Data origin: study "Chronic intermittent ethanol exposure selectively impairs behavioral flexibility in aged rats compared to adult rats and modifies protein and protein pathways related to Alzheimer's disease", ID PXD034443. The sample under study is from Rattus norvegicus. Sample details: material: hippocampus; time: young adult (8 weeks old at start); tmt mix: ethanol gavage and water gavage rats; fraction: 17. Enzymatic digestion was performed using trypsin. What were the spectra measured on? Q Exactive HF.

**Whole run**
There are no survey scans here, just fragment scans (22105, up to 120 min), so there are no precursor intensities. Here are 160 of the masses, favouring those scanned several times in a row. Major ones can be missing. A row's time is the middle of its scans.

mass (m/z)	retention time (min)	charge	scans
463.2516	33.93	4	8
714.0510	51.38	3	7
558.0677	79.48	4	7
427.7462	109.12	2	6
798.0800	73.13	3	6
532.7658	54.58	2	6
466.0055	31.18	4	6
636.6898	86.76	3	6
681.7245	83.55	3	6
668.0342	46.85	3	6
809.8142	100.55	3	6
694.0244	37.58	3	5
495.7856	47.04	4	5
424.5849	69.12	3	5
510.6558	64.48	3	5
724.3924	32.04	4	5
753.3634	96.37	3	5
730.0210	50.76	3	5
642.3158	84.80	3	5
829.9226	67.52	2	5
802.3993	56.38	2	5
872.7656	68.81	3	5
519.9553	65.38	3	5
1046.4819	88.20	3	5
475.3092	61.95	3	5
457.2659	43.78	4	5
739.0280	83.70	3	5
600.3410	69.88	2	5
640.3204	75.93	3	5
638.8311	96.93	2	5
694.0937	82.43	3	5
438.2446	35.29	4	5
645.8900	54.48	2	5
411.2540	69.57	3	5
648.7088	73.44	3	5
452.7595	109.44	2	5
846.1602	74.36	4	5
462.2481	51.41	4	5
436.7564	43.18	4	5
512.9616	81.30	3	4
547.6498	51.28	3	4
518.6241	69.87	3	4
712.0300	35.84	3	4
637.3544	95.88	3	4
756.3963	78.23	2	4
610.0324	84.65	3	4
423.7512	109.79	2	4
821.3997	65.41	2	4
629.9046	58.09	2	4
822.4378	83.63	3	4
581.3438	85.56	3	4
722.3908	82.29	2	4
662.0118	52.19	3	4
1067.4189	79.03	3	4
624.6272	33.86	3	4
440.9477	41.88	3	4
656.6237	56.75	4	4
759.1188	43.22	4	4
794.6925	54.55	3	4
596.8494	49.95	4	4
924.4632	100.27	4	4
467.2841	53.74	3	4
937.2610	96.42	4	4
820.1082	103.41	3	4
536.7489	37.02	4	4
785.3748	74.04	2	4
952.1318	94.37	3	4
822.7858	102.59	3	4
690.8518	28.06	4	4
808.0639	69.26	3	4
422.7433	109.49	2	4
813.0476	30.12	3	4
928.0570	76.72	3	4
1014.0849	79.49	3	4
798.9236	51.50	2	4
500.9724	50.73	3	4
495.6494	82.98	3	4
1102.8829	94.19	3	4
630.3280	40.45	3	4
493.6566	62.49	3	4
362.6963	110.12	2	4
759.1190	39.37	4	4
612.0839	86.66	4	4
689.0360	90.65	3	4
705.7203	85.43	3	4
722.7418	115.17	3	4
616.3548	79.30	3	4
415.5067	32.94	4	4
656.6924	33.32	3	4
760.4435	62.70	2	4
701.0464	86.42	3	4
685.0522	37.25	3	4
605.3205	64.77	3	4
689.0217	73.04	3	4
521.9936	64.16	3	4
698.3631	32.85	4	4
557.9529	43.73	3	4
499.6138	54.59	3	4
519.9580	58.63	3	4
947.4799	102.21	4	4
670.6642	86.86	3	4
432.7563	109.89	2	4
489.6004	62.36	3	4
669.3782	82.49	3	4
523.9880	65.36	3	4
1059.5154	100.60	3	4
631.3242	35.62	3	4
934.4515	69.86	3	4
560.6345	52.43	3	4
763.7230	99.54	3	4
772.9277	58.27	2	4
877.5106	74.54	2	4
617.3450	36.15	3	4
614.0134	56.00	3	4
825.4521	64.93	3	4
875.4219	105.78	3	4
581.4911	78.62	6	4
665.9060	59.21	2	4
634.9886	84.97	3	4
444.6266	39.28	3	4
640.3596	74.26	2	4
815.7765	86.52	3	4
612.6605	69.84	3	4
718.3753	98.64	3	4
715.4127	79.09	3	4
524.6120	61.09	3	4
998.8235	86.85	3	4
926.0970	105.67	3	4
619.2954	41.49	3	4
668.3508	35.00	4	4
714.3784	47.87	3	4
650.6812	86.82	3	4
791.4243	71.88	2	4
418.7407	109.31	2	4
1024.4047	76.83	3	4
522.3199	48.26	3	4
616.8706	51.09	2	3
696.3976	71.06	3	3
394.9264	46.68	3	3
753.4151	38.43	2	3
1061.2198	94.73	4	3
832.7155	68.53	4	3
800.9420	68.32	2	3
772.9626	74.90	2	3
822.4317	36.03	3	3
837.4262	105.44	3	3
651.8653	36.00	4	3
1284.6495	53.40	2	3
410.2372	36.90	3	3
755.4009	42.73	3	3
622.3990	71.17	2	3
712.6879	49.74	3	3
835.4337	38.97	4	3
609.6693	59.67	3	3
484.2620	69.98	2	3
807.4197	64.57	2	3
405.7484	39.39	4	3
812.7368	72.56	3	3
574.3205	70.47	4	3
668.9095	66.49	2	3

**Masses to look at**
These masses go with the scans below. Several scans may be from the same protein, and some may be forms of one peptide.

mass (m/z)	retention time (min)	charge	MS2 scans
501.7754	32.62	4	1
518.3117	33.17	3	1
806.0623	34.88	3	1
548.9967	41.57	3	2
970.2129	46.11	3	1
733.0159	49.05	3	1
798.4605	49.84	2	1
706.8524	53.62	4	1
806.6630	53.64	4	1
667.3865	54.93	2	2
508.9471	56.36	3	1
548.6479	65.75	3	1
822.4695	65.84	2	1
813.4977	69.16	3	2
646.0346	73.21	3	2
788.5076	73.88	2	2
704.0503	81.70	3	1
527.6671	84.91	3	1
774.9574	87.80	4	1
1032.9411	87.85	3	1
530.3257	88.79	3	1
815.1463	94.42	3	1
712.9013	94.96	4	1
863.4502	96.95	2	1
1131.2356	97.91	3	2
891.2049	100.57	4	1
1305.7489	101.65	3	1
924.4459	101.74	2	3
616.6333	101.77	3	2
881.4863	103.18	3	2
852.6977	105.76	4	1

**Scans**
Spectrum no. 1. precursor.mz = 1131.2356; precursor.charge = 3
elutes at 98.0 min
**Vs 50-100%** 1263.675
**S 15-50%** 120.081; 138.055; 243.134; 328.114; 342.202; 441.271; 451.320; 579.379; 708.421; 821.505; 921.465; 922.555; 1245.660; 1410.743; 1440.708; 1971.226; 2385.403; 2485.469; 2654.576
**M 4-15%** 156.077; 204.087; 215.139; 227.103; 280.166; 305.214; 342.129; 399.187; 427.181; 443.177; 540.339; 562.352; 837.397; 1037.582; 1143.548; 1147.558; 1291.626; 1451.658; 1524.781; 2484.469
Annotation:
451.320 → y1 +K[TMTpro]
579.379 → y2 +Q
708.421 → y3 +E
821.505 → y4 +L
922.555 → y5 +T
1037.582 → y6 +D
1263.675 → y8 +PE
1410.743 → y9 +F
1524.781 → y10 +N
243.134 → b2 +EL
342.202 → b3 +V
441.271 → b4 +V
540.339 → b5 +V
562.352 → y2-NH3
1245.660 → y8-H2O
215.139 → a2
227.103 → int PE
342.129 → int PED
443.177 → int PEDT
120.081 → imm(F)
305.214 → tag ion
Hits:
  ELVVVYGTTENSPVTFMNFPEDTLEQK[TMTpro], probability 99%
Protein: Medium-chain acyl-CoA ligase ACSF2, mitochondrial (Acsf2, Q499N5)

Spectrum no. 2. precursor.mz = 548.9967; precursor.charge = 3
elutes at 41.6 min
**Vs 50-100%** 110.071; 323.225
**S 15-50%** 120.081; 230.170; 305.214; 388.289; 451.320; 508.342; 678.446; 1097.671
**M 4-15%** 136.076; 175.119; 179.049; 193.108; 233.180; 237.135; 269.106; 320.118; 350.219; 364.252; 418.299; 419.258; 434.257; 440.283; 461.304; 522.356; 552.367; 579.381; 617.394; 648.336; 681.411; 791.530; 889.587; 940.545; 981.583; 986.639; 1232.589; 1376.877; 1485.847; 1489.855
Annotation:
451.320 → y1 +K[TMTpro]
508.342 → y2 +G
678.446 → y4 +GL
791.530 → y5 +L
110.071 → imm(H)
305.214 → tag ion
Hits:
  [TMTpro]-HMSPPLGLGK[TMTpro], probability 90%
Protein: a variant or close relative of Voltage-dependent P/Q-type calcium channel subunit alpha-1A (Cacna1a, P54282)

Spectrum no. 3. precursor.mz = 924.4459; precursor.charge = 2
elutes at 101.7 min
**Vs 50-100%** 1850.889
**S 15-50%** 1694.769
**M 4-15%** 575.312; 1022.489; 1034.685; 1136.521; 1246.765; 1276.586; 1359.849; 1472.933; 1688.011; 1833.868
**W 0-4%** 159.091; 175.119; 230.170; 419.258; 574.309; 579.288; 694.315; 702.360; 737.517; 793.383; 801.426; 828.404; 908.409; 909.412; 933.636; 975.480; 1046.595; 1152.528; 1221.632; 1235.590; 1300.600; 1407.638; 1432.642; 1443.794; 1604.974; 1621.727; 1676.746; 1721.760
Annotation:
175.119 → y1 +R
574.309 → y5
1022.489 → y8 +FWD
419.258 → b1 +[TMTpro]-N
159.091 → imm(W)
Hits:
  [TMTpro]-NMFEFWDWVGGR, probability 90%
Protein: Glucose-6-phosphate isomerase (Gpi, Q6P6V0)

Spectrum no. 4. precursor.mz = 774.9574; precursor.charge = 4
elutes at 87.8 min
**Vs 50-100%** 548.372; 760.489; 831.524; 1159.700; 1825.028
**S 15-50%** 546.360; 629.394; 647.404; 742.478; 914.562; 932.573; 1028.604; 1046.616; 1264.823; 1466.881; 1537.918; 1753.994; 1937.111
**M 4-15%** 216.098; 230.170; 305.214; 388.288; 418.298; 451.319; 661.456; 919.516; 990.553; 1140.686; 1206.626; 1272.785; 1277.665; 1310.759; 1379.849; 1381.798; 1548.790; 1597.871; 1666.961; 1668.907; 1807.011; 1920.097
Annotation:
451.319 → y1 +K[TMTpro]
548.372 → y2 +P
661.456 → y3 +L
1264.823 → y6 +K[TMTpro]GN
1379.849 → y7 +D
1466.881 → y8 +S
1537.918 → y9 +A
1666.961 → y10 +E
1753.994 → y11 +S
1825.028 → y12 +A
418.298 → b1 +[TMTpro]-L
546.360 → b2 +Q
647.404 → b3 +T
760.489 → b4 +L
831.524 → b5 +A
932.573 → b6 +T
1046.616 → b7 +N
1159.700 → b8 +L
1272.785 → b9 +L
1807.011 → y12-H2O
1920.097 → y13-H2O
629.394 → b3-H2O
742.478 → b4-H2O
914.562 → b6-H2O
1028.604 → b7-H2O
216.098 → int TN
305.214 → tag ion
Hits:
  [TMTpro]-LQTLATNLLASEASDK[TMTpro]GNLPK[TMTpro], probability 99%
Protein: WD repeat-containing protein 7 (Wdr7, Q9ERH3)

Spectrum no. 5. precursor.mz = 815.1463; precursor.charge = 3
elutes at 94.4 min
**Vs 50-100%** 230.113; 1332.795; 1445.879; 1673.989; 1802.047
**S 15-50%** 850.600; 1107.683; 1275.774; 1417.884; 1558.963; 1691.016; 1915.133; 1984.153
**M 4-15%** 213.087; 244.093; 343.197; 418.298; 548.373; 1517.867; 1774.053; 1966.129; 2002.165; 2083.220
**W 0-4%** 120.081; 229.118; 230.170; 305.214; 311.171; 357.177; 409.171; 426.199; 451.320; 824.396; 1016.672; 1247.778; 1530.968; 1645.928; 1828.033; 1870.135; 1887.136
Annotation:
230.113 → y2 +PN
343.197 → y3 +I
418.298 → b1 +[TMTpro]-L
850.600 → b2 +K[TMTpro]
1107.683 → b4 +PC[Carbamidomethyl]
1275.774 → b6 +PA
1332.795 → b7 +G
1445.879 → b8 +I
1558.963 → b9 +I
1673.989 → b10 +D
1802.047 → b11 +Q
1915.133 → b12 +L
2002.165 → b13 +S
213.087 → y2-NH3
1984.153 → b13-H2O
2083.220 → b14-H2O
1247.778 → a6
1417.884 → a8
1530.968 → a9
1774.053 → a11
1887.136 → a12
229.118 → int ID
244.093 → int DQ
357.177 → int IDQ
305.214 → tag ion
Hits:
  [TMTpro]-LK[TMTpro]PC[Carbamidomethyl]PAGIIDQLSVIPN, probability 99%
Protein: WD repeat-containing protein 7 (Wdr7, Q9ERH3)

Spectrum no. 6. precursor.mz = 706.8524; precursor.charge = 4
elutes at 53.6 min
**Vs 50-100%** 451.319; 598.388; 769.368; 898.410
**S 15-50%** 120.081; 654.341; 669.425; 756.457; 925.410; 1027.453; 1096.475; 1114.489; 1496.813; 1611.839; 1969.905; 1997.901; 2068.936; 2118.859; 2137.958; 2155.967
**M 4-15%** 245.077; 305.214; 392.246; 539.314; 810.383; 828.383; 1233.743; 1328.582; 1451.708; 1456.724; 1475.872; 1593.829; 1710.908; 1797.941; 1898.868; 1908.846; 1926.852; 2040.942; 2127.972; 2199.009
Annotation:
451.319 → y1 +K[TMTpro]
598.388 → y2 +F
669.425 → y3 +A
756.457 → y4 +S
1496.813 → y12
1611.839 → y13 +D
1710.908 → y14 +V
1797.941 → y15 +S
392.246 → b1 +[TMTpro]-S
539.314 → b2 +F
654.341 → b3 +D
769.368 → b4 +D
898.410 → b5 +E
1027.453 → b6 +E
1114.489 → b7 +S
1328.582 → b9 +VD
828.383 → b12^2 +GNR
1926.852 → b15 +PSS
1997.901 → b16 +A
2068.936 → b17 +A
2155.967 → b18 +S
1593.829 → y13-H2O
1096.475 → b7-H2O
1908.846 → b15-H2O
2137.958 → b18-H2O
1898.868 → a15
1969.905 → a16
2040.942 → a17
2127.972 → a18
245.077 → int DE
120.081 → imm(F)
305.214 → tag ion
Hits:
  [TMTpro]-SFDDEESVDGNRPSSAASAFK[TMTpro], probability 99%
Protein: CLIP-associating protein 2 (Clasp2, Q99JD4)

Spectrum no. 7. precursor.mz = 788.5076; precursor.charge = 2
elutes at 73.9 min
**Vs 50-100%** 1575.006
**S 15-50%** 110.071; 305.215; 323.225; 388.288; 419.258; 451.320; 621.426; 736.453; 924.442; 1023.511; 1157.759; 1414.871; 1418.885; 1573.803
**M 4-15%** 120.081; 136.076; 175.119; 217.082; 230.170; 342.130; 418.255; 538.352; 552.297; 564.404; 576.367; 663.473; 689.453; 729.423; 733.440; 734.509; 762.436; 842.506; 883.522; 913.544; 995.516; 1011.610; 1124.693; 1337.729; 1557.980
Annotation:
451.320 → y1 +K[TMTpro]
564.404 → y2 +L
663.473 → y3 +V
734.509 → y4 +A
1157.759 → y8
419.258 → b1 +[TMTpro]-N
729.423 → b4 +PVN
842.506 → b5 +L
913.544 → b6 +A
305.215 → tag ion
Hits:
  [TMTpro]-NPVNLAVLK[TMTpro], probability 99%
Protein: Glutamate receptor 1 (Gria1, P19490)

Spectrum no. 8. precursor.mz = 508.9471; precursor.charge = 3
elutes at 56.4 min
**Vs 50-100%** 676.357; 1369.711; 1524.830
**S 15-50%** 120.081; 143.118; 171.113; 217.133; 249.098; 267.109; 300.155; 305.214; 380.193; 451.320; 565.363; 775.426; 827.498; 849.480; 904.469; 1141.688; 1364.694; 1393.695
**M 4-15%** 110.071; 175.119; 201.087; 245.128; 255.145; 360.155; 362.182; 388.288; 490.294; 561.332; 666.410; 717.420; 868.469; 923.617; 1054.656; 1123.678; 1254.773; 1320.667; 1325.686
Annotation:
175.119 → y1 +R
849.480 → y7
490.294 → b2 +[TMTpro]-AN
561.332 → b3 +A
676.357 → b4 +D
775.426 → b5 +V
255.145 → y2-NH3
1524.830 → p
305.214 → tag ion
Hits:
  [TMTpro]-ANADVEIITPR and a sodium ion in place of a proton (+21.982 Da), position not fixed by the fragments, probability 90%
Protein: Phospholipid phosphatase-related protein type 4 (Plppr4, Q7TMB7)

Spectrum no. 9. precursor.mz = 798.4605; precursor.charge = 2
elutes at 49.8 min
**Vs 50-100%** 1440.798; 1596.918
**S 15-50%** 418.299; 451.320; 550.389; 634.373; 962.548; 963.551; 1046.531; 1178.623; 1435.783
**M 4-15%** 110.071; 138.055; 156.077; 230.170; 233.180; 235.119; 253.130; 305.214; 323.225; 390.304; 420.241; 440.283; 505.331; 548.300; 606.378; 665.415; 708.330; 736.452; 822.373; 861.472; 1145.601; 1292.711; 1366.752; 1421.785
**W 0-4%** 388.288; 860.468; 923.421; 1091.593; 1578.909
Annotation:
451.320 → y1 +K[TMTpro]
550.389 → y2 +V
665.415 → y3 +D
736.452 → y4 +A
962.548 → y6 +PE
1091.593 → y7 +E
1178.623 → y8 +S
418.299 → b1 +[TMTpro]-I
505.331 → b2 +S
634.373 → b3 +E
860.468 → b5 +PE
1046.531 → b7 +AD
1145.601 → b8 +V
390.304 → a1
606.378 → a3
305.214 → tag ion
Hits:
  [TMTpro]-ISEPEADVK[TMTpro], probability 99%
Protein: E3 ubiquitin-protein ligase listerin (Ltn1, F1M9Q3)

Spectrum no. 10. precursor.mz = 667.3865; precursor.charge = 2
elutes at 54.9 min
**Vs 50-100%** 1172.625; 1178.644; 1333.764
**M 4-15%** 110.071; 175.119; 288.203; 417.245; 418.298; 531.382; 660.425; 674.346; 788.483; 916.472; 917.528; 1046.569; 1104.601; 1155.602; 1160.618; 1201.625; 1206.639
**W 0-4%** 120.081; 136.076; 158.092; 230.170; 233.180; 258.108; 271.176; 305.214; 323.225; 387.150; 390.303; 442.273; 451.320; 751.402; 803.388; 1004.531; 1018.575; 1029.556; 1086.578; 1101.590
Annotation:
175.119 → y1 +R
288.203 → y2 +I
417.245 → y3 +E
674.346 → y5 +QE
803.388 → y6 +E
916.472 → y7 +L
418.298 → b1 +[TMTpro]-L
531.382 → b2 +L
660.425 → b3 +E
788.483 → b4 +Q
917.528 → b5 +E
1046.569 → b6 +E
158.092 → y1-NH3
271.176 → y2-NH3
390.303 → a1
1018.575 → a6
1333.764 → p
387.150 → int EQE
305.214 → tag ion
Hits:
  [TMTpro]-LLEQEEIR, probability 99%
Protein: RCG34143 (Krt222, A6HIX3)

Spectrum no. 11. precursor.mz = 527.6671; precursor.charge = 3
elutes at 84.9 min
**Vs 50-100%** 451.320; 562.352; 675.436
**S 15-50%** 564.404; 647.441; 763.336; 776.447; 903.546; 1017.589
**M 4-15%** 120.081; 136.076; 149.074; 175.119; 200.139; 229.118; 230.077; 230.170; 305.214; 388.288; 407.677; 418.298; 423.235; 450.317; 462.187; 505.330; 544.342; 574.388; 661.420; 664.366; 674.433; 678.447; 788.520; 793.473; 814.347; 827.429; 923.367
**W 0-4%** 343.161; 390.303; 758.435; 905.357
Annotation:
451.320 → y1 +K[TMTpro]
678.447 → y3 +VQ
793.473 → y4 +D
505.330 → b2 +[TMTpro]-VT
562.352 → b3 +G
675.436 → b4 +L
788.520 → b5 +L
903.546 → b6 +D
661.420 → y3-NH3
776.447 → y4-NH3
544.342 → b3-H2O
647.441 → a4
229.118 → int LD
343.161 → int DVQ
305.214 → tag ion
Hits:
  [TMTpro]-VTGLLDVQK[TMTpro], probability 45%
  [TMTpro]-VTGLLVDQK[TMTpro], probability 30%
  something unlisted, probability 25%

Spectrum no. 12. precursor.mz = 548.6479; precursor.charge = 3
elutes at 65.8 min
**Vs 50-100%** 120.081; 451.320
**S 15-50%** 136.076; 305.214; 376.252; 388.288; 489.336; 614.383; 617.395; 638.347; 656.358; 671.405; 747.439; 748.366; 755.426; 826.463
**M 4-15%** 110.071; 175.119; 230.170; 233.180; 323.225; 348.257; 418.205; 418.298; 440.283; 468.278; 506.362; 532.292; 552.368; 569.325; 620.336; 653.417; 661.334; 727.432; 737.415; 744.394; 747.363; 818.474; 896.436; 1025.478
Annotation:
451.320 → y1 +K[TMTpro]
614.383 → y2 +Y
671.405 → y3 +G
818.474 → y4 +F
468.278 → b1 +[TMTpro]-Y
569.325 → b2 +T
656.358 → b3 +S
755.426 → b4 +V
826.463 → b5 +A
638.347 → b3-H2O
737.415 → b4-H2O
440.283 → a1
727.432 → a4
120.081 → imm(F)
136.076 → imm(Y)
305.214 → tag ion
Hits:
  [TMTpro]-YTSVAFGYK[TMTpro], probability 99%
Protein: Protein ABHD1 (Abhd1, Q5RK23)

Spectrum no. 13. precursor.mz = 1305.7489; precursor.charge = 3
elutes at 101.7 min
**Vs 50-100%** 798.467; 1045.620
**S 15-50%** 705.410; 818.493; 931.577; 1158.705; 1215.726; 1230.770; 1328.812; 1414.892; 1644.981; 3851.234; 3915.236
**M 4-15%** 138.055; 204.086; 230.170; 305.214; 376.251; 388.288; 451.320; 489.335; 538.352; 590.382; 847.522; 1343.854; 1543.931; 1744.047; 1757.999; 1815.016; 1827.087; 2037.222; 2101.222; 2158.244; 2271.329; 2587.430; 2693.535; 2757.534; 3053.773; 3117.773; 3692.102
Annotation:
451.320 → y1 +K[TMTpro]
538.352 → y2 +S
798.467 → y4 +PY
1230.770 → y5 +K[TMTpro]
1343.854 → y6 +L
1414.892 → y7 +A
1543.931 → y8 +E
1644.981 → y9 +T
1744.047 → y10 +V
2101.222 → y13 +PLM[Oxidation]
2158.244 → y14 +G
2271.329 → y15 +L
2587.430 → y19
2757.534 → y21 +GI
376.251 → b1 +[TMTpro]-A
489.335 → b2 +I
590.382 → b3 +T
705.410 → b4 +D
818.493 → b5 +I
931.577 → b6 +I
1045.620 → b7 +N
1158.705 → b8 +I
1215.726 → b9 +G
1328.812 → b10 +I
1757.999 → b15
1815.016 → b16 +G
3117.773 → b25
1827.087 → y11-CH4SO
2037.222 → y13-CH4SO
2693.535 → y21-CH4SO
3053.773 → b25-CH4SO
3915.236 → p
305.214 → tag ion
Hits:
  [TMTpro]-AITDIINIGIGGSDLGPLM[Oxidation]VTEALK[TMTpro]PYSK[TMTpro], probability 99%
Protein: Glucose-6-phosphate isomerase (Gpi, Q6P6V0)

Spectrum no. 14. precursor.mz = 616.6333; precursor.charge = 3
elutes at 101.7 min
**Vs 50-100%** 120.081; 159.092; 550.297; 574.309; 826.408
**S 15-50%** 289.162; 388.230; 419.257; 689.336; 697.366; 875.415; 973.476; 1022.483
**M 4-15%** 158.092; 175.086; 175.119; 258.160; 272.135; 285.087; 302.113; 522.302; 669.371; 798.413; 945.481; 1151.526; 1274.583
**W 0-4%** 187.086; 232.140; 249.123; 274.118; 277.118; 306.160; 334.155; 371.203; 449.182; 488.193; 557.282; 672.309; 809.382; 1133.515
The same neutral mass as scan 3, at another charge and at about the same time. Recurring here: that scan's b1, y1, y5 and y8.
Annotation:
175.119 → y1 +R
232.140 → y2 +G
289.162 → y3 +G
388.230 → y4 +V
574.309 → y5 +W
689.336 → y6 +D
875.415 → y7 +W
1022.483 → y8 +F
1151.526 → y9 +E
419.257 → b1 +[TMTpro]-N
550.297 → b2 +M
697.366 → b3 +F
826.408 → b4 +E
973.476 → b5 +F
1274.583 → b7 +WD
158.092 → y1-NH3
272.135 → y3-NH3
371.203 → y4-NH3
557.282 → y5-NH3
672.309 → y6-NH3
1133.515 → y9-H2O
809.382 → b4-NH3
522.302 → a2
669.371 → a3
798.413 → a4
945.481 → a5
249.123 → int FE-CO
274.118 → int WD-CO
277.118 → int FE
302.113 → int WD
306.160 → int FW-CO
334.155 → int FW
449.182 → int FWD
488.193 → int WDW
120.081 → imm(F)
159.092 → imm(W)
Hits:
  [TMTpro]-NMFEFWDWVGGR, probability 99%
Protein: Glucose-6-phosphate isomerase (Gpi, Q6P6V0)

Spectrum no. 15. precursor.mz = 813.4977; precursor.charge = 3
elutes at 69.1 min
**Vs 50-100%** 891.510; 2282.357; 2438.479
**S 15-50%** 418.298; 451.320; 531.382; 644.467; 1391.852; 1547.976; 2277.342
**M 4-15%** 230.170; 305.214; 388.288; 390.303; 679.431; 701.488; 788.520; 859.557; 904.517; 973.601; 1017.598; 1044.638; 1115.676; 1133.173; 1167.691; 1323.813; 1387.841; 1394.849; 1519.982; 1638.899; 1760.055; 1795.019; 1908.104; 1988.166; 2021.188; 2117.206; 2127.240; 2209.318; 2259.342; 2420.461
Annotation:
451.320 → y1 +K[TMTpro]
679.431 → y3 +LD
891.510 → y5 +PD
1323.813 → y6 +K[TMTpro]
1394.849 → y7 +A
1795.019 → y12
1908.104 → y13 +I
2021.188 → y14 +L
418.298 → b1 +[TMTpro]-L
531.382 → b2 +L
644.467 → b3 +I
701.488 → b4 +G
788.520 → b5 +S
859.557 → b6 +A
973.601 → b7 +N
1044.638 → b8 +A
1115.676 → b9 +A
1547.976 → b10 +K[TMTpro]
1760.055 → b12 +PD
1988.166 → b14 +LD
390.303 → a1
1519.982 → a10
2438.479 → p
305.214 → tag ion
Hits:
  [TMTpro]-LLIGSANAAK[TMTpro]PDLDK[TMTpro], probability 99%
Protein: Mitochondrial import receptor subunit TOM70 (Tomm70, Q75Q39)

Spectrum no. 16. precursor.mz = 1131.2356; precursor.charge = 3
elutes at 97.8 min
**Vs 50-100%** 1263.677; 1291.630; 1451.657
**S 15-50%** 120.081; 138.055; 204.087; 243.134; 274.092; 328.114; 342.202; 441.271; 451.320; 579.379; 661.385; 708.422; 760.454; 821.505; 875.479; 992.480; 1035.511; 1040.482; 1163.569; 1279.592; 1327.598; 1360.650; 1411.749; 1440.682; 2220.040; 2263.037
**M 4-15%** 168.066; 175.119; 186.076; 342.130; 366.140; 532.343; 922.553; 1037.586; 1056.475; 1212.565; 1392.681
The same precursor as scan 1 and at about the same time. Recurring here: scan 1's b4, y1, y2, y3, y4, y5, y6 and y8.
Annotation:
451.320 → y1 +K[TMTpro]
579.379 → y2 +Q
708.422 → y3 +E
821.505 → y4 +L
922.553 → y5 +T
1037.586 → y6 +D
1263.677 → y8 +PE
243.134 → b2 +EL
342.202 → b3 +V
441.271 → b4 +V
342.130 → int PED
120.081 → imm(F)
Hits:
  ELVVVYGTTENSPVTFMNFPEDTLEQK[TMTpro], probability 90%
Protein: Medium-chain acyl-CoA ligase ACSF2, mitochondrial (Acsf2, Q499N5)

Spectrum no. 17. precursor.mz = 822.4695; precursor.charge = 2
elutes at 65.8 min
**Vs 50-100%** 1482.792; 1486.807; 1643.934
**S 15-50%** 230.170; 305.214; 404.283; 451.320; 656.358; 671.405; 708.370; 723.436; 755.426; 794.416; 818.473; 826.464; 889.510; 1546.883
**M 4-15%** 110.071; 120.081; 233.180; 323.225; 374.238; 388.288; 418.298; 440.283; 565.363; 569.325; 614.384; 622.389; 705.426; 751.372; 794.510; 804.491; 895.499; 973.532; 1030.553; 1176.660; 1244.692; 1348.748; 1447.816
Same neutral mass as scan 12, in a different charge state and at about the same time. Shared peaks include scan 12's b2, b3, b4, b5, y1, y2, y3 and y4.
Annotation:
451.320 → y1 +K[TMTpro]
614.384 → y2 +Y
671.405 → y3 +G
818.473 → y4 +F
889.510 → y5 +A
1176.660 → y8 +TSV
569.325 → b2 +[TMTpro]-YT
656.358 → b3 +S
755.426 → b4 +V
826.464 → b5 +A
973.532 → b6 +F
1030.553 → b7 +G
440.283 → a1
1643.934 → p
120.081 → imm(F)
305.214 → tag ion
Hits:
  [TMTpro]-YTSVAFGYK[TMTpro], probability 99%
Protein: Protein ABHD1 (Abhd1, Q5RK23)

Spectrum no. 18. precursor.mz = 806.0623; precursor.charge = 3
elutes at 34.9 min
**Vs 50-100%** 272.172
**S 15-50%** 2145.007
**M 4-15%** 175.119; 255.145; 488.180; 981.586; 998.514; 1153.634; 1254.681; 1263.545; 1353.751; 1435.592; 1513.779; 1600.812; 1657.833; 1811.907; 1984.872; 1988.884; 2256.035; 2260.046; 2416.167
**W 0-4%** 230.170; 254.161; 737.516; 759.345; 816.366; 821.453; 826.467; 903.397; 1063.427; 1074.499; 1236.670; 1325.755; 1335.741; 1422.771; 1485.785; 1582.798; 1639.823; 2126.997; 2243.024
Annotation:
175.119 → y1 +R
272.172 → y2 +P
759.345 → y7
816.366 → y8 +G
903.397 → y9 +S
1063.427 → y10 +C[Carbamidomethyl]
1263.545 → y12 +TV
1435.592 → y14 +GD
737.516 → b1 +[TMTpro]-K[TMTpro]
981.586 → b3 +ED
1153.634 → b5 +GD
1254.681 → b6 +T
1353.751 → b7 +V
1513.779 → b8 +C[Carbamidomethyl]
1600.812 → b9 +S
1657.833 → b10 +G
1811.907 → b12 +PG
2145.007 → b15 +MSD
254.161 → y2-H2O
255.145 → y2-NH3
1236.670 → b6-H2O
1335.741 → b7-H2O
1582.798 → b9-H2O
1639.823 → b10-H2O
2126.997 → b15-H2O
1325.755 → a7
1485.785 → a8
2416.167 → p
488.180 → int PGMSD
Hits:
  [TMTpro]-K[TMTpro]EDGDTVC[Carbamidomethyl]SGPGMSDPR, probability 99%
Protein: CLIP-associating protein 2 (Clasp2, Q99JD4)

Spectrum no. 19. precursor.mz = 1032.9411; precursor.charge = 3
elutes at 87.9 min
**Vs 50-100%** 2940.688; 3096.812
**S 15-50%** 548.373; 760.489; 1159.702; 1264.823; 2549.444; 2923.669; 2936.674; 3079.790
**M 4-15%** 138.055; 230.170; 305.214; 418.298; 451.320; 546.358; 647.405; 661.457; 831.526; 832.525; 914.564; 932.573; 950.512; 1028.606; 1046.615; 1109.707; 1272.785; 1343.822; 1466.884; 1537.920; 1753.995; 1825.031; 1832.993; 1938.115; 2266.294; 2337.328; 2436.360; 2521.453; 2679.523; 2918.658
Same neutral mass as scan 4, at another charge and at about the same time. Shared peaks include scan 4's y1, y2, y3, y6, y8, y9, y11 and y12.
Annotation:
451.320 → y1 +K[TMTpro]
548.373 → y2 +P
661.457 → y3 +L
832.525 → y5 +GN
1264.823 → y6 +K[TMTpro]
1466.884 → y8 +SD
1537.920 → y9 +A
1753.995 → y11 +SE
1825.031 → y12 +A
1938.115 → y13 +L
2266.294 → y16 +TNL
2337.328 → y17 +A
2679.523 → y20 +QTL
418.298 → b1 +[TMTpro]-L
546.358 → b2 +Q
647.405 → b3 +T
760.489 → b4 +L
831.526 → b5 +A
932.573 → b6 +T
1046.615 → b7 +N
1159.702 → b8 +L
1272.785 → b9 +L
1343.822 → b10 +A
1832.993 → b15
2436.360 → b18 +K[TMTpro]GN
2549.444 → b19 +L
914.564 → b6-H2O
1028.606 → b7-H2O
2521.453 → a19
3096.812 → p
305.214 → tag ion
Hits:
  [TMTpro]-LQTLATNLLASEASDK[TMTpro]GNLPK[TMTpro], probability 99%
Protein: WD repeat-containing protein 7 (Wdr7, Q9ERH3)

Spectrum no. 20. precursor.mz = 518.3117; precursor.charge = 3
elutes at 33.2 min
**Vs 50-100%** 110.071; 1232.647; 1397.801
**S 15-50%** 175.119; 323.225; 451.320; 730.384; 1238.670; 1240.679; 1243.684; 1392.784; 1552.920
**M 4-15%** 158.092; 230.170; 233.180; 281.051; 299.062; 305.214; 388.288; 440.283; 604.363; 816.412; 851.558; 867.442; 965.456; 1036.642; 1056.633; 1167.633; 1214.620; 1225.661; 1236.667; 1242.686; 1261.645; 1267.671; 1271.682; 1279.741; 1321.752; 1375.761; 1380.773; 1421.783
Annotation:
175.119 → y1 +R
816.412 → y6
851.558 → b2 +[TMTpro]-K[TMTpro]N
1279.741 → b5 +WQN
158.092 → y1-NH3
1552.920 → p
305.214 → tag ion
Hits:
  [TMTpro]-K[TMTpro]NWQNVR, probability 90%
Protein: Large ribosomal subunit protein uL1 (Rpl10a, P62907)

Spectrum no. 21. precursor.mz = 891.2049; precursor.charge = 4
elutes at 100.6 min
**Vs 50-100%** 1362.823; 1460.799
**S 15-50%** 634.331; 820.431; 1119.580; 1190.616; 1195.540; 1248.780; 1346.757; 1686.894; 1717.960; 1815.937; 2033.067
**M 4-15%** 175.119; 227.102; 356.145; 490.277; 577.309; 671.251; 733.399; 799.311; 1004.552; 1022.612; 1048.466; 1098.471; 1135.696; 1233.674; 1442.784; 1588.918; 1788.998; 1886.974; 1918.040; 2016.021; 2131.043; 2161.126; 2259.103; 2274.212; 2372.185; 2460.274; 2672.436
Annotation:
175.119 → y1 +R
490.277 → y4 +PFA
577.309 → y5 +S
634.331 → y6 +G
733.399 → y7 +V
820.431 → y8 +S
1004.552 → y10 +IA
1119.580 → y11 +D
1190.616 → y12 +A
1233.674 → b5
1346.757 → b6 +L
1460.799 → b7 +N
1686.894 → b9 +PE
1815.937 → b10 +E
1886.974 → b11 +A
2016.021 → b12 +E
2131.043 → b13 +D
2259.103 → b14 +Q
2372.185 → b15 +L
1022.612 → b4-H3PO4
1135.696 → b5-H3PO4
1248.780 → b6-H3PO4
1362.823 → b7-H3PO4
1442.784 → b7-H2O
1588.918 → b9-H3PO4
1717.960 → b10-H3PO4
1788.998 → b11-H3PO4
1918.040 → b12-H3PO4
2033.067 → b13-H3PO4
2161.126 → b14-H3PO4
2274.212 → b15-H3PO4
2460.274 → b17-H3PO4
227.102 → int PE
356.145 → int PEE
671.251 → int PEEAED
Hits:
  [TMTpro]-SK[TMTpro]T[Phospho]DLLNPEEAEDQLADIASVGSPFAR, probability 60%
  [TMTpro]-S[Phospho]K[TMTpro]TDLLNPEEAEDQLADIASVGSPFAR, probability 40%
Protein: Voltage-dependent P/Q-type calcium channel subunit alpha-1A (Cacna1a, P54282)

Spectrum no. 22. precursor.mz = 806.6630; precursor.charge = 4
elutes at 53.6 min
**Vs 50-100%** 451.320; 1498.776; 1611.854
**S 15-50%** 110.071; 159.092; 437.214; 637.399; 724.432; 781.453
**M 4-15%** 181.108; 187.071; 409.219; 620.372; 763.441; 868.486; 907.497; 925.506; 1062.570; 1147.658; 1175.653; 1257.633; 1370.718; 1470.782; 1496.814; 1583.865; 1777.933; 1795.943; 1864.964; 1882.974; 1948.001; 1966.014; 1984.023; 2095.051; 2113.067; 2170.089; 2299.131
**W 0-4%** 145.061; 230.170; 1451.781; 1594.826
Annotation:
451.320 → y1 +K[TMTpro]
637.399 → y2 +W
724.432 → y3 +S
781.453 → y4 +G
868.486 → y5 +S
925.506 → y6 +G
437.214 → b4
1257.633 → b11
1370.718 → b12 +I
1498.776 → b13 +Q
1611.854 → b14 +I
1795.943 → b16 +PS
1882.974 → b17 +S
1984.023 → b18 +T
2113.067 → b19 +E
2170.089 → b20 +G
2299.131 → b21 +E
620.372 → y2-NH3
763.441 → y4-H2O
907.497 → y6-H2O
1594.826 → b14-NH3
1777.933 → b16-H2O
1864.964 → b17-H2O
1966.014 → b18-H2O
2095.051 → b19-H2O
409.219 → a4
1470.782 → a13
1583.865 → a14
145.061 → int GS
187.071 → int EG
110.071 → imm(H)
159.092 → imm(W)
Hits:
  VEAHPENNRPIIQIPSSTEGEGSGSWK[TMTpro], probability 99%
Protein: Phospholipid phosphatase-related protein type 4 (Plppr4, Q7TMB7)

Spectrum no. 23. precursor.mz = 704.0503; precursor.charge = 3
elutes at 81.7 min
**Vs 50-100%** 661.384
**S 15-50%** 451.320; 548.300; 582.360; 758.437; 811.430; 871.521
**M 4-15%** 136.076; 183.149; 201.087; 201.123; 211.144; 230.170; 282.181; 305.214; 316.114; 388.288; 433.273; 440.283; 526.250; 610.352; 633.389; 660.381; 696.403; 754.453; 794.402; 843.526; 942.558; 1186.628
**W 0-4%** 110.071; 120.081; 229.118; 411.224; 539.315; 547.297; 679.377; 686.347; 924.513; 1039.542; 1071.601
Annotation:
451.320 → y1 +K[TMTpro]
582.360 → y2 +M
696.403 → y3 +N
811.430 → y4 +D
924.513 → y5 +L
1039.542 → y6 +D
433.273 → b1 +[TMTpro]-Q
548.300 → b2 +D
661.384 → b3 +L
758.437 → b4 +P
871.521 → b5 +L
942.558 → b6 +A
1071.601 → b7 +E
1186.628 → b8 +D
679.377 → y3-NH3
794.402 → y4-NH3
633.389 → a3
843.526 → a5
183.149 → int LP-CO
201.087 → int AE
201.123 → int DL-CO
211.144 → int LP
229.118 → int DL
282.181 → int PLA
316.114 → int AED
411.224 → int PLAE
526.250 → int PLAED
305.214 → tag ion
Hits:
  [TMTpro]-QDLPLAEDLDNMK[TMTpro], probability 99%
Protein: Voltage-dependent P/Q-type calcium channel subunit alpha-1A (Cacna1a, P54282)

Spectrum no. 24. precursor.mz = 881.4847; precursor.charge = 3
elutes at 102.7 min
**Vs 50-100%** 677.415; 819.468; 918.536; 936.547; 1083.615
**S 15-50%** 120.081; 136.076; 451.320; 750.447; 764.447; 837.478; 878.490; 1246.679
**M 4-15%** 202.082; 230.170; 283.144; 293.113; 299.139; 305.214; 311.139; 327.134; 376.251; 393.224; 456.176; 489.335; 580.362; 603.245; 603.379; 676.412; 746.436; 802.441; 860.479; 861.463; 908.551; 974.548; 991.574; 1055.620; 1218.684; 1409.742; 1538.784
Annotation:
451.320 → y1 +K[TMTpro]
580.362 → y2 +E
677.415 → y3 +P
764.447 → y4 +S
878.490 → y5 +N
991.574 → y6 +L
376.251 → b1 +[TMTpro]-A
489.335 → b2 +L
603.379 → b3 +N
750.447 → b4 +F
837.478 → b5 +S
936.547 → b6 +V
1083.615 → b7 +F
1246.679 → b8 +Y
1409.742 → b9 +Y
1538.784 → b10 +E
746.436 → y4-H2O
860.479 → y5-H2O
861.463 → y5-NH3
974.548 → y6-NH3
819.468 → b5-H2O
918.536 → b6-H2O
908.551 → a6
1055.620 → a7
1218.684 → a8
202.082 → int NS
283.144 → int FY-CO
293.113 → int YE
299.139 → int YY-CO
311.139 → int FY
327.134 → int YY
456.176 → int YYE
603.245 → int FYYE
120.081 → imm(F)
136.076 → imm(Y)
305.214 → tag ion
Hits:
  [TMTpro]-ALNFSVFYYEILNSPEK[TMTpro], probability 99%
Protein: 14-3-3 protein zeta/delta (Ywhaz, P63102) (or a close relative)

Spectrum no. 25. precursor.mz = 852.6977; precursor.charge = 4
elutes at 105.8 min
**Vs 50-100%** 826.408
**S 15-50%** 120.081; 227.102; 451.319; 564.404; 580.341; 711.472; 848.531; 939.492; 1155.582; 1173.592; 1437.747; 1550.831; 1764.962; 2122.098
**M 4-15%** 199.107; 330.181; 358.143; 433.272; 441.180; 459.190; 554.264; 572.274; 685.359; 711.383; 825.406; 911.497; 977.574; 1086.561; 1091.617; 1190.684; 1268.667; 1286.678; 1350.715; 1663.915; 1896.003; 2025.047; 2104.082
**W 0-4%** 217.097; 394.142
Annotation:
451.319 → y1 +K[TMTpro]
564.404 → y2 +L
711.472 → y3 +F
848.531 → y4 +H
977.574 → y5 +E
1091.617 → y6 +N
1190.684 → y7 +V
1350.715 → y8 +C[Carbamidomethyl]
1437.747 → y9 +S
1550.831 → y10 +L
1663.915 → y11 +L
1764.962 → y12 +T
1896.003 → y13 +M
2025.047 → y14 +E
2122.098 → y15 +P
433.272 → b1 +[TMTpro]-Q
580.341 → b2 +F
711.383 → b3 +M
826.408 → b4 +D
939.492 → b5 +I
1086.561 → b6 +F
1173.592 → b7 +S
1286.678 → b8 +L
2104.082 → y15-H2O
1155.582 → b7-H2O
1268.667 → b8-H2O
911.497 → a5
199.107 → int PE-CO
227.102 → int PE
358.143 → int PEM
394.142 → int FMD
459.190 → int PEMT
572.274 → int PEMTL
685.359 → int PEMTLL
120.081 → imm(F)
Hits:
  [TMTpro]-QFMDIFSLPEMTLLSC[Carbamidomethyl]VNEHFLK[TMTpro], probability 99%
Protein: 5'-nucleotidase domain containing 3 (Nt5dc3, D3ZAI6)

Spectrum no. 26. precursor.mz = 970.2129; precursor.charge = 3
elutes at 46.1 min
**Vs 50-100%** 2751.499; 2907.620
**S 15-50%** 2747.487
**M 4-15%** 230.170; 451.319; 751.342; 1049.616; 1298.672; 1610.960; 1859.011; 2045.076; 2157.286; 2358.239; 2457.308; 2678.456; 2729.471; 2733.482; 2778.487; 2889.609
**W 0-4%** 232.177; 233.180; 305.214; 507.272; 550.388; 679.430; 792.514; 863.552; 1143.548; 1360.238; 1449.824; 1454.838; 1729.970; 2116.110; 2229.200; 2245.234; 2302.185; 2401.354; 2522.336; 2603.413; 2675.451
Annotation:
451.319 → y1 +K[TMTpro]
550.388 → y2 +V
679.430 → y3 +E
792.514 → y4 +L
863.552 → y5 +A
1049.616 → y7 +GE
1610.960 → y9 +K[TMTpro]E
507.272 → b2 +[TMTpro]-SD
751.342 → b4 +ED
1298.672 → b6 +K[TMTpro]D
305.214 → tag ion
Hits:
  [TMTpro]-SDEDK[TMTpro]DK[TMTpro]EGEALEVK[TMTpro], probability 90%
Protein: Mitochondrial import receptor subunit TOM70 (Tomm70, Q75Q39)

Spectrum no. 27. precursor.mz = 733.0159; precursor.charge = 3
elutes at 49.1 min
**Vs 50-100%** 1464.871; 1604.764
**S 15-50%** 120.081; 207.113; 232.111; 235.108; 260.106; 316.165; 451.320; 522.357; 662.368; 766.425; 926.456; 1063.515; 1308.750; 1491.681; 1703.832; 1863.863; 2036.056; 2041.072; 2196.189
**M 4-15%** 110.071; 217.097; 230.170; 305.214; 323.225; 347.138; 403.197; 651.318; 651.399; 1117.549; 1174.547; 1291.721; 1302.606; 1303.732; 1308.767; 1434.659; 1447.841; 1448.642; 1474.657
Annotation:
451.320 → y1 +K[TMTpro]
522.357 → y2 +A
651.399 → y3 +E
766.425 → y4 +D
926.456 → y5 +C[Carbamidomethyl]
1063.515 → y6 +H
1434.659 → y9 +DQQ
1491.681 → y10 +G
1604.764 → y11 +L
1703.832 → y12 +V
1863.863 → y13 +C[Carbamidomethyl]
235.108 → b2 +FS
1174.547 → y7-NH3
1302.606 → y8-NH3
651.318 → y8-H2O^2
1474.657 → y10-NH3
217.097 → b2-H2O
316.165 → b3-H2O
207.113 → a2
232.111 → int VC[Carbamidomethyl]-CO
260.106 → int VC[Carbamidomethyl]
347.138 → int SVC[Carbamidomethyl]
110.071 → imm(H)
120.081 → imm(F)
305.214 → tag ion
Hits:
  FSVC[Carbamidomethyl]VLGDQQHC[Carbamidomethyl]DEAK[TMTpro], probability 99%
Protein: Large ribosomal subunit protein uL1 (Rpl10a, P62907)

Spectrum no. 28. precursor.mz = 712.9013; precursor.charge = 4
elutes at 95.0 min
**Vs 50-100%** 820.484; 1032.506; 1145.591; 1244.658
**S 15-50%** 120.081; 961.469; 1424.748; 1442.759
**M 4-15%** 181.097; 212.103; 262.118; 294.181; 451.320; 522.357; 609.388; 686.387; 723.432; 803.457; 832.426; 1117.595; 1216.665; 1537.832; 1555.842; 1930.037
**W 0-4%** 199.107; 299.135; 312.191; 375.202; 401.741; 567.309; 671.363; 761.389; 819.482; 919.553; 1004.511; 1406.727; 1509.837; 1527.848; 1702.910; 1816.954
Annotation:
451.320 → y1 +K[TMTpro]
522.357 → y2 +A
609.388 → y3 +S
723.432 → y4 +N
820.484 → y5 +P
919.553 → y6 +V
567.309 → b2 +[TMTpro]-FD
761.389 → b4 +HG
832.426 → b5 +A
961.469 → b6 +E
1032.506 → b7 +A
1145.591 → b8 +I
1244.658 → b9 +V
671.363 → b10^2 +P
1442.759 → b11 +T
1555.842 → b12 +L
1702.910 → b13 +F
1816.954 → b14 +N
1930.037 → b15 +L
803.457 → y5-NH3
401.741 → y5-H2O^2
1424.748 → b11-H2O
1537.832 → b12-H2O
1004.511 → a7
1117.595 → a8
1216.665 → a9
1527.848 → a12
181.097 → int PT-H2O
199.107 → int PT
212.103 → int PN
262.118 → int FN
294.181 → int PTL-H2O
299.135 → int PNS
312.191 → int PTL
375.202 → int LFN
686.387 → int PTLFNL
120.081 → imm(F)
Hits:
  [TMTpro]-FDHGAEAIVPTLFNLVPNSAK[TMTpro], probability 99%
Protein: CLIP-associating protein 2 (Clasp2, Q99JD4)

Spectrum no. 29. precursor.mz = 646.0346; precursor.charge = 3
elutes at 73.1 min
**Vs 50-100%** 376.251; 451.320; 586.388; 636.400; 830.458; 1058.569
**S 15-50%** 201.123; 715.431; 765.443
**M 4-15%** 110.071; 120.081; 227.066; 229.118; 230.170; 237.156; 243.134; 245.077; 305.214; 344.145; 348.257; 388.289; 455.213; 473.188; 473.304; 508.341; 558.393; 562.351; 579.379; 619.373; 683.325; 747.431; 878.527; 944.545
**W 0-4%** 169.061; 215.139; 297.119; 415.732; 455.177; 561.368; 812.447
Annotation:
451.320 → y1 +K[TMTpro]
579.379 → y2 +Q
636.400 → y3 +G
765.443 → y4 +E
878.527 → y5 +L
376.251 → b1 +[TMTpro]-A
473.304 → b2 +P
586.388 → b3 +I
715.431 → b4 +E
830.458 → b5 +D
1058.569 → b7 +LD
561.368 → y2-H2O
562.351 → y2-NH3
619.373 → y3-NH3
747.431 → y4-H2O
812.447 → b5-H2O
348.257 → a1
558.393 → a3
201.123 → int DL-CO
215.139 → int IE-CO
227.066 → int ED-H2O
229.118 → int DL
243.134 → int IE
245.077 → int ED
344.145 → int DLD
455.213 → int PIED
473.188 → int EDLD
683.325 → int PIEDLD
305.214 → tag ion
Hits:
  [TMTpro]-APIEDLDLEGQK[TMTpro], probability 99%
Protein: Triple functional domain protein (Trio, F1M0Z1)

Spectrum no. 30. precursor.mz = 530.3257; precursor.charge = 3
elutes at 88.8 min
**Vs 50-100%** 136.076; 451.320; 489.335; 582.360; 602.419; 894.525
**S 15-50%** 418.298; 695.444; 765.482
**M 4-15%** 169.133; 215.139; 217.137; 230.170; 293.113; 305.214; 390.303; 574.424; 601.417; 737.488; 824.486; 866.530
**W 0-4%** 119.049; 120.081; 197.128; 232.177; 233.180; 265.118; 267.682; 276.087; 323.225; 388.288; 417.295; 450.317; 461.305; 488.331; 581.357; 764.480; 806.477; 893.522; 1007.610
Annotation:
451.320 → y1 +K[TMTpro]
582.360 → y2 +M
695.444 → y3 +L
824.486 → y4 +E
418.298 → b1 +[TMTpro]-I
489.335 → b2 +A
602.419 → b3 +L
765.482 → b4 +Y
894.525 → b5 +E
1007.610 → b6 +L
806.477 → y4-H2O
390.303 → a1
574.424 → a3
737.488 → a4
866.530 → a5
265.118 → int YE-CO
293.113 → int YE
136.076 → imm(Y)
305.214 → tag ion
Hits:
  [TMTpro]-IALYELMK[TMTpro], probability 99%
Protein: CLIP-associating protein 2 (Clasp2, Q99JD4)

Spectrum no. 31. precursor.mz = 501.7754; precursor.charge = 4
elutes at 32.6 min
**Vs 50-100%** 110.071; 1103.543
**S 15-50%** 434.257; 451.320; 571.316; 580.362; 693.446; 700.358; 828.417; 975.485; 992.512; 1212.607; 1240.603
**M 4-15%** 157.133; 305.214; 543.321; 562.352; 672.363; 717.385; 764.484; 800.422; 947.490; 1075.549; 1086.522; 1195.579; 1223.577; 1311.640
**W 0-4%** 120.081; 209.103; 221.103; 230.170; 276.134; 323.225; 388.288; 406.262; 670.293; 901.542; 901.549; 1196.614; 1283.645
Annotation:
451.320 → y1 +K[TMTpro]
580.362 → y2 +E
693.446 → y3 +I
764.484 → y4 +A
901.542 → y5 +H
717.385 → y9^2
434.257 → b1 +[TMTpro]-E
571.316 → b2 +H
700.358 → b3 +E
828.417 → b4 +Q
975.485 → b5 +F
1103.543 → b6 +Q
1240.603 → b7 +H
1311.640 → b8 +A
562.352 → y2-H2O
1086.522 → b6-NH3
1223.577 → b7-NH3
406.262 → a1
543.321 → a2
672.363 → a3
800.422 → a4
947.490 → a5
1075.549 → a6
1212.607 → a7
1283.645 → a8
209.103 → int HA
276.134 → int QF
110.071 → imm(H)
120.081 → imm(F)
305.214 → tag ion
Hits:
  [TMTpro]-EHEQFQHAIEK[TMTpro], probability 99%
Protein: Triple functional domain protein (Trio, F1M0Z1)

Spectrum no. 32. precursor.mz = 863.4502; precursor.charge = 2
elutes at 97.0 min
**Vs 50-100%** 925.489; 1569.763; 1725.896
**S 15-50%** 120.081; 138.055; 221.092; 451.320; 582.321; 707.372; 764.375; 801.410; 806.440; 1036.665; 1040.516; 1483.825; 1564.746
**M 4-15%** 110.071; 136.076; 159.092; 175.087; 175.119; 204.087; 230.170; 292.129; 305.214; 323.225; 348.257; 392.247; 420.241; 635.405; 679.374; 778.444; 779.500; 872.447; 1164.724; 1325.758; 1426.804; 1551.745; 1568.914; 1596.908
Annotation:
175.119 → y1 +R
925.489 → y8
1040.516 → y9 +N[Deamidated]
392.247 → b1 +[TMTpro]-S
801.410 → b4 +FFN[Deamidated]
872.447 → b5 +A
1725.896 → p
292.129 → int FGS
120.081 → imm(F)
305.214 → tag ion
Hits:
  [TMTpro]-SFFN[Deamidated]AQFGSLFR, probability 80%
  something unlisted, probability 20%
Protein: 5'-nucleotidase domain containing 3 (Nt5dc3, D3ZAI6), if the peptide is right

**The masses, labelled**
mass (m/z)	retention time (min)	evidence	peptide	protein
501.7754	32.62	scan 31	[TMTpro]-EHEQFQHAIEK[TMTpro]	Trio
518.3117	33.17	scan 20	[TMTpro]-K[TMTpro]NWQNVR	Rpl10a
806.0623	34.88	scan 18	[TMTpro]-K[TMTpro]EDGDTVC[Carbamidomethyl]SGPGMSDPR	Clasp2
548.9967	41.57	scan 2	[TMTpro]-HMSPPLGLGK[TMTpro]	a variant or close relative of Cacna1a
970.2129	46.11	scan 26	[TMTpro]-SDEDK[TMTpro]DK[TMTpro]EGEALEVK[TMTpro]	Tomm70
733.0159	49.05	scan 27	FSVC[Carbamidomethyl]VLGDQQHC[Carbamidomethyl]DEAK[TMTpro]	Rpl10a
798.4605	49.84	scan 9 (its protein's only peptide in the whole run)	[TMTpro]-ISEPEADVK[TMTpro]	Ltn1 (rests on one peptide)
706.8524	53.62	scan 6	[TMTpro]-SFDDEESVDGNRPSSAASAFK[TMTpro]	Clasp2
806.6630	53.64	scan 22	VEAHPENNRPIIQIPSSTEGEGSGSWK[TMTpro]	Plppr4
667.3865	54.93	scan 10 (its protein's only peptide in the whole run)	[TMTpro]-LLEQEEIR	Krt222 (rests on one peptide)
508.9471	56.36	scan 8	[TMTpro]-ANADVEIITPR with a sodium ion in place of a proton (+21.982 Da); the site is not settled	Plppr4
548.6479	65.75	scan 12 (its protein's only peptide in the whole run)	[TMTpro]-YTSVAFGYK[TMTpro]	Abhd1 (rests on one peptide)
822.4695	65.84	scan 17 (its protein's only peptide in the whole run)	[TMTpro]-YTSVAFGYK[TMTpro]	Abhd1 (rests on one peptide)
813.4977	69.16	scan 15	[TMTpro]-LLIGSANAAK[TMTpro]PDLDK[TMTpro]	Tomm70
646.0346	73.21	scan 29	[TMTpro]-APIEDLDLEGQK[TMTpro]	Trio
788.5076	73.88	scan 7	[TMTpro]-NPVNLAVLK[TMTpro]	Gria1
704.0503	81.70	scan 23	[TMTpro]-QDLPLAEDLDNMK[TMTpro]	Cacna1a
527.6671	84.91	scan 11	[TMTpro]-VTGLLDVQK[TMTpro] (only a guess)	-
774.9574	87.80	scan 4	[TMTpro]-LQTLATNLLASEASDK[TMTpro]GNLPK[TMTpro]	Wdr7
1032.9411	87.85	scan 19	[TMTpro]-LQTLATNLLASEASDK[TMTpro]GNLPK[TMTpro]	Wdr7
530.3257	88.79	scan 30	[TMTpro]-IALYELMK[TMTpro]	Clasp2
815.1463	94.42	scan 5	[TMTpro]-LK[TMTpro]PC[Carbamidomethyl]PAGIIDQLSVIPN	Wdr7
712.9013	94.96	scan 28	[TMTpro]-FDHGAEAIVPTLFNLVPNSAK[TMTpro]	Clasp2
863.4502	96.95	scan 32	[TMTpro]-SFFN[Deamidated]AQFGSLFR (uncertain)	Nt5dc3, if the peptide is right
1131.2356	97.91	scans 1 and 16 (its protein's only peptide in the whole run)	ELVVVYGTTENSPVTFMNFPEDTLEQK[TMTpro]	Acsf2 (rests on one peptide)
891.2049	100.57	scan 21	[TMTpro]-SK[TMTpro]T[Phospho]DLLNPEEAEDQLADIASVGSPFAR (site uncertain)	Cacna1a
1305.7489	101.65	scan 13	[TMTpro]-AITDIINIGIGGSDLGPLM[Oxidation]VTEALK[TMTpro]PYSK[TMTpro]	Gpi
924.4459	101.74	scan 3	[TMTpro]-NMFEFWDWVGGR	Gpi
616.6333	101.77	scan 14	[TMTpro]-NMFEFWDWVGGR	Gpi
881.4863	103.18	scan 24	[TMTpro]-ALNFSVFYYEILNSPEK[TMTpro]	Ywhaz (or a close relative)
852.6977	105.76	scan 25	[TMTpro]-QFMDIFSLPEMTLLSC[Carbamidomethyl]VNEHFLK[TMTpro]	Nt5dc3

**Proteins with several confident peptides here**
- Scans 2, 21 and 23: 3 peptides of Voltage-dependent P/Q-type calcium channel subunit alpha-1A (Cacna1a, P54282) or of its close relatives.
- Scans 3, 13 and 14: 2 peptides of Glucose-6-phosphate isomerase (Gpi, Q6P6V0). These scans cover residues 148-176 and 262-273 of its 558 residues.
- Scans 4, 5 and 19: 2 peptides of WD repeat-containing protein 7 (Wdr7, Q9ERH3). These scans cover residues 386-402 and 648-668 of its 1488 residues.
- Scans 6, 18, 28 and 30: 4 peptides of CLIP-associating protein 2 (Clasp2, Q99JD4). These scans cover residues 14-34, 177-197, 961-977 and 1071-1078 of its 1286 residues.
- Scans 8 and 22: 2 peptides of Phospholipid phosphatase-related protein type 4 (Plppr4, Q7TMB7). These scans cover residues 393-403 and 625-651 of its 766 residues.
- Scans 15 and 26: 2 peptides of Mitochondrial import receptor subunit TOM70 (Tomm70, Q75Q39). These scans cover residues 281-295 and 342-356 of its 610 residues.
- Scans 20 and 27: 2 peptides of Large ribosomal subunit protein uL1 (Rpl10a, P62907). These scans cover residues 63-78 and 196-202 of its 217 residues.
- Scans 29 and 31: 2 peptides of Triple functional domain protein (Trio, F1M0Z1). These scans cover residues 270-281 and 949-959 of its 3100 residues.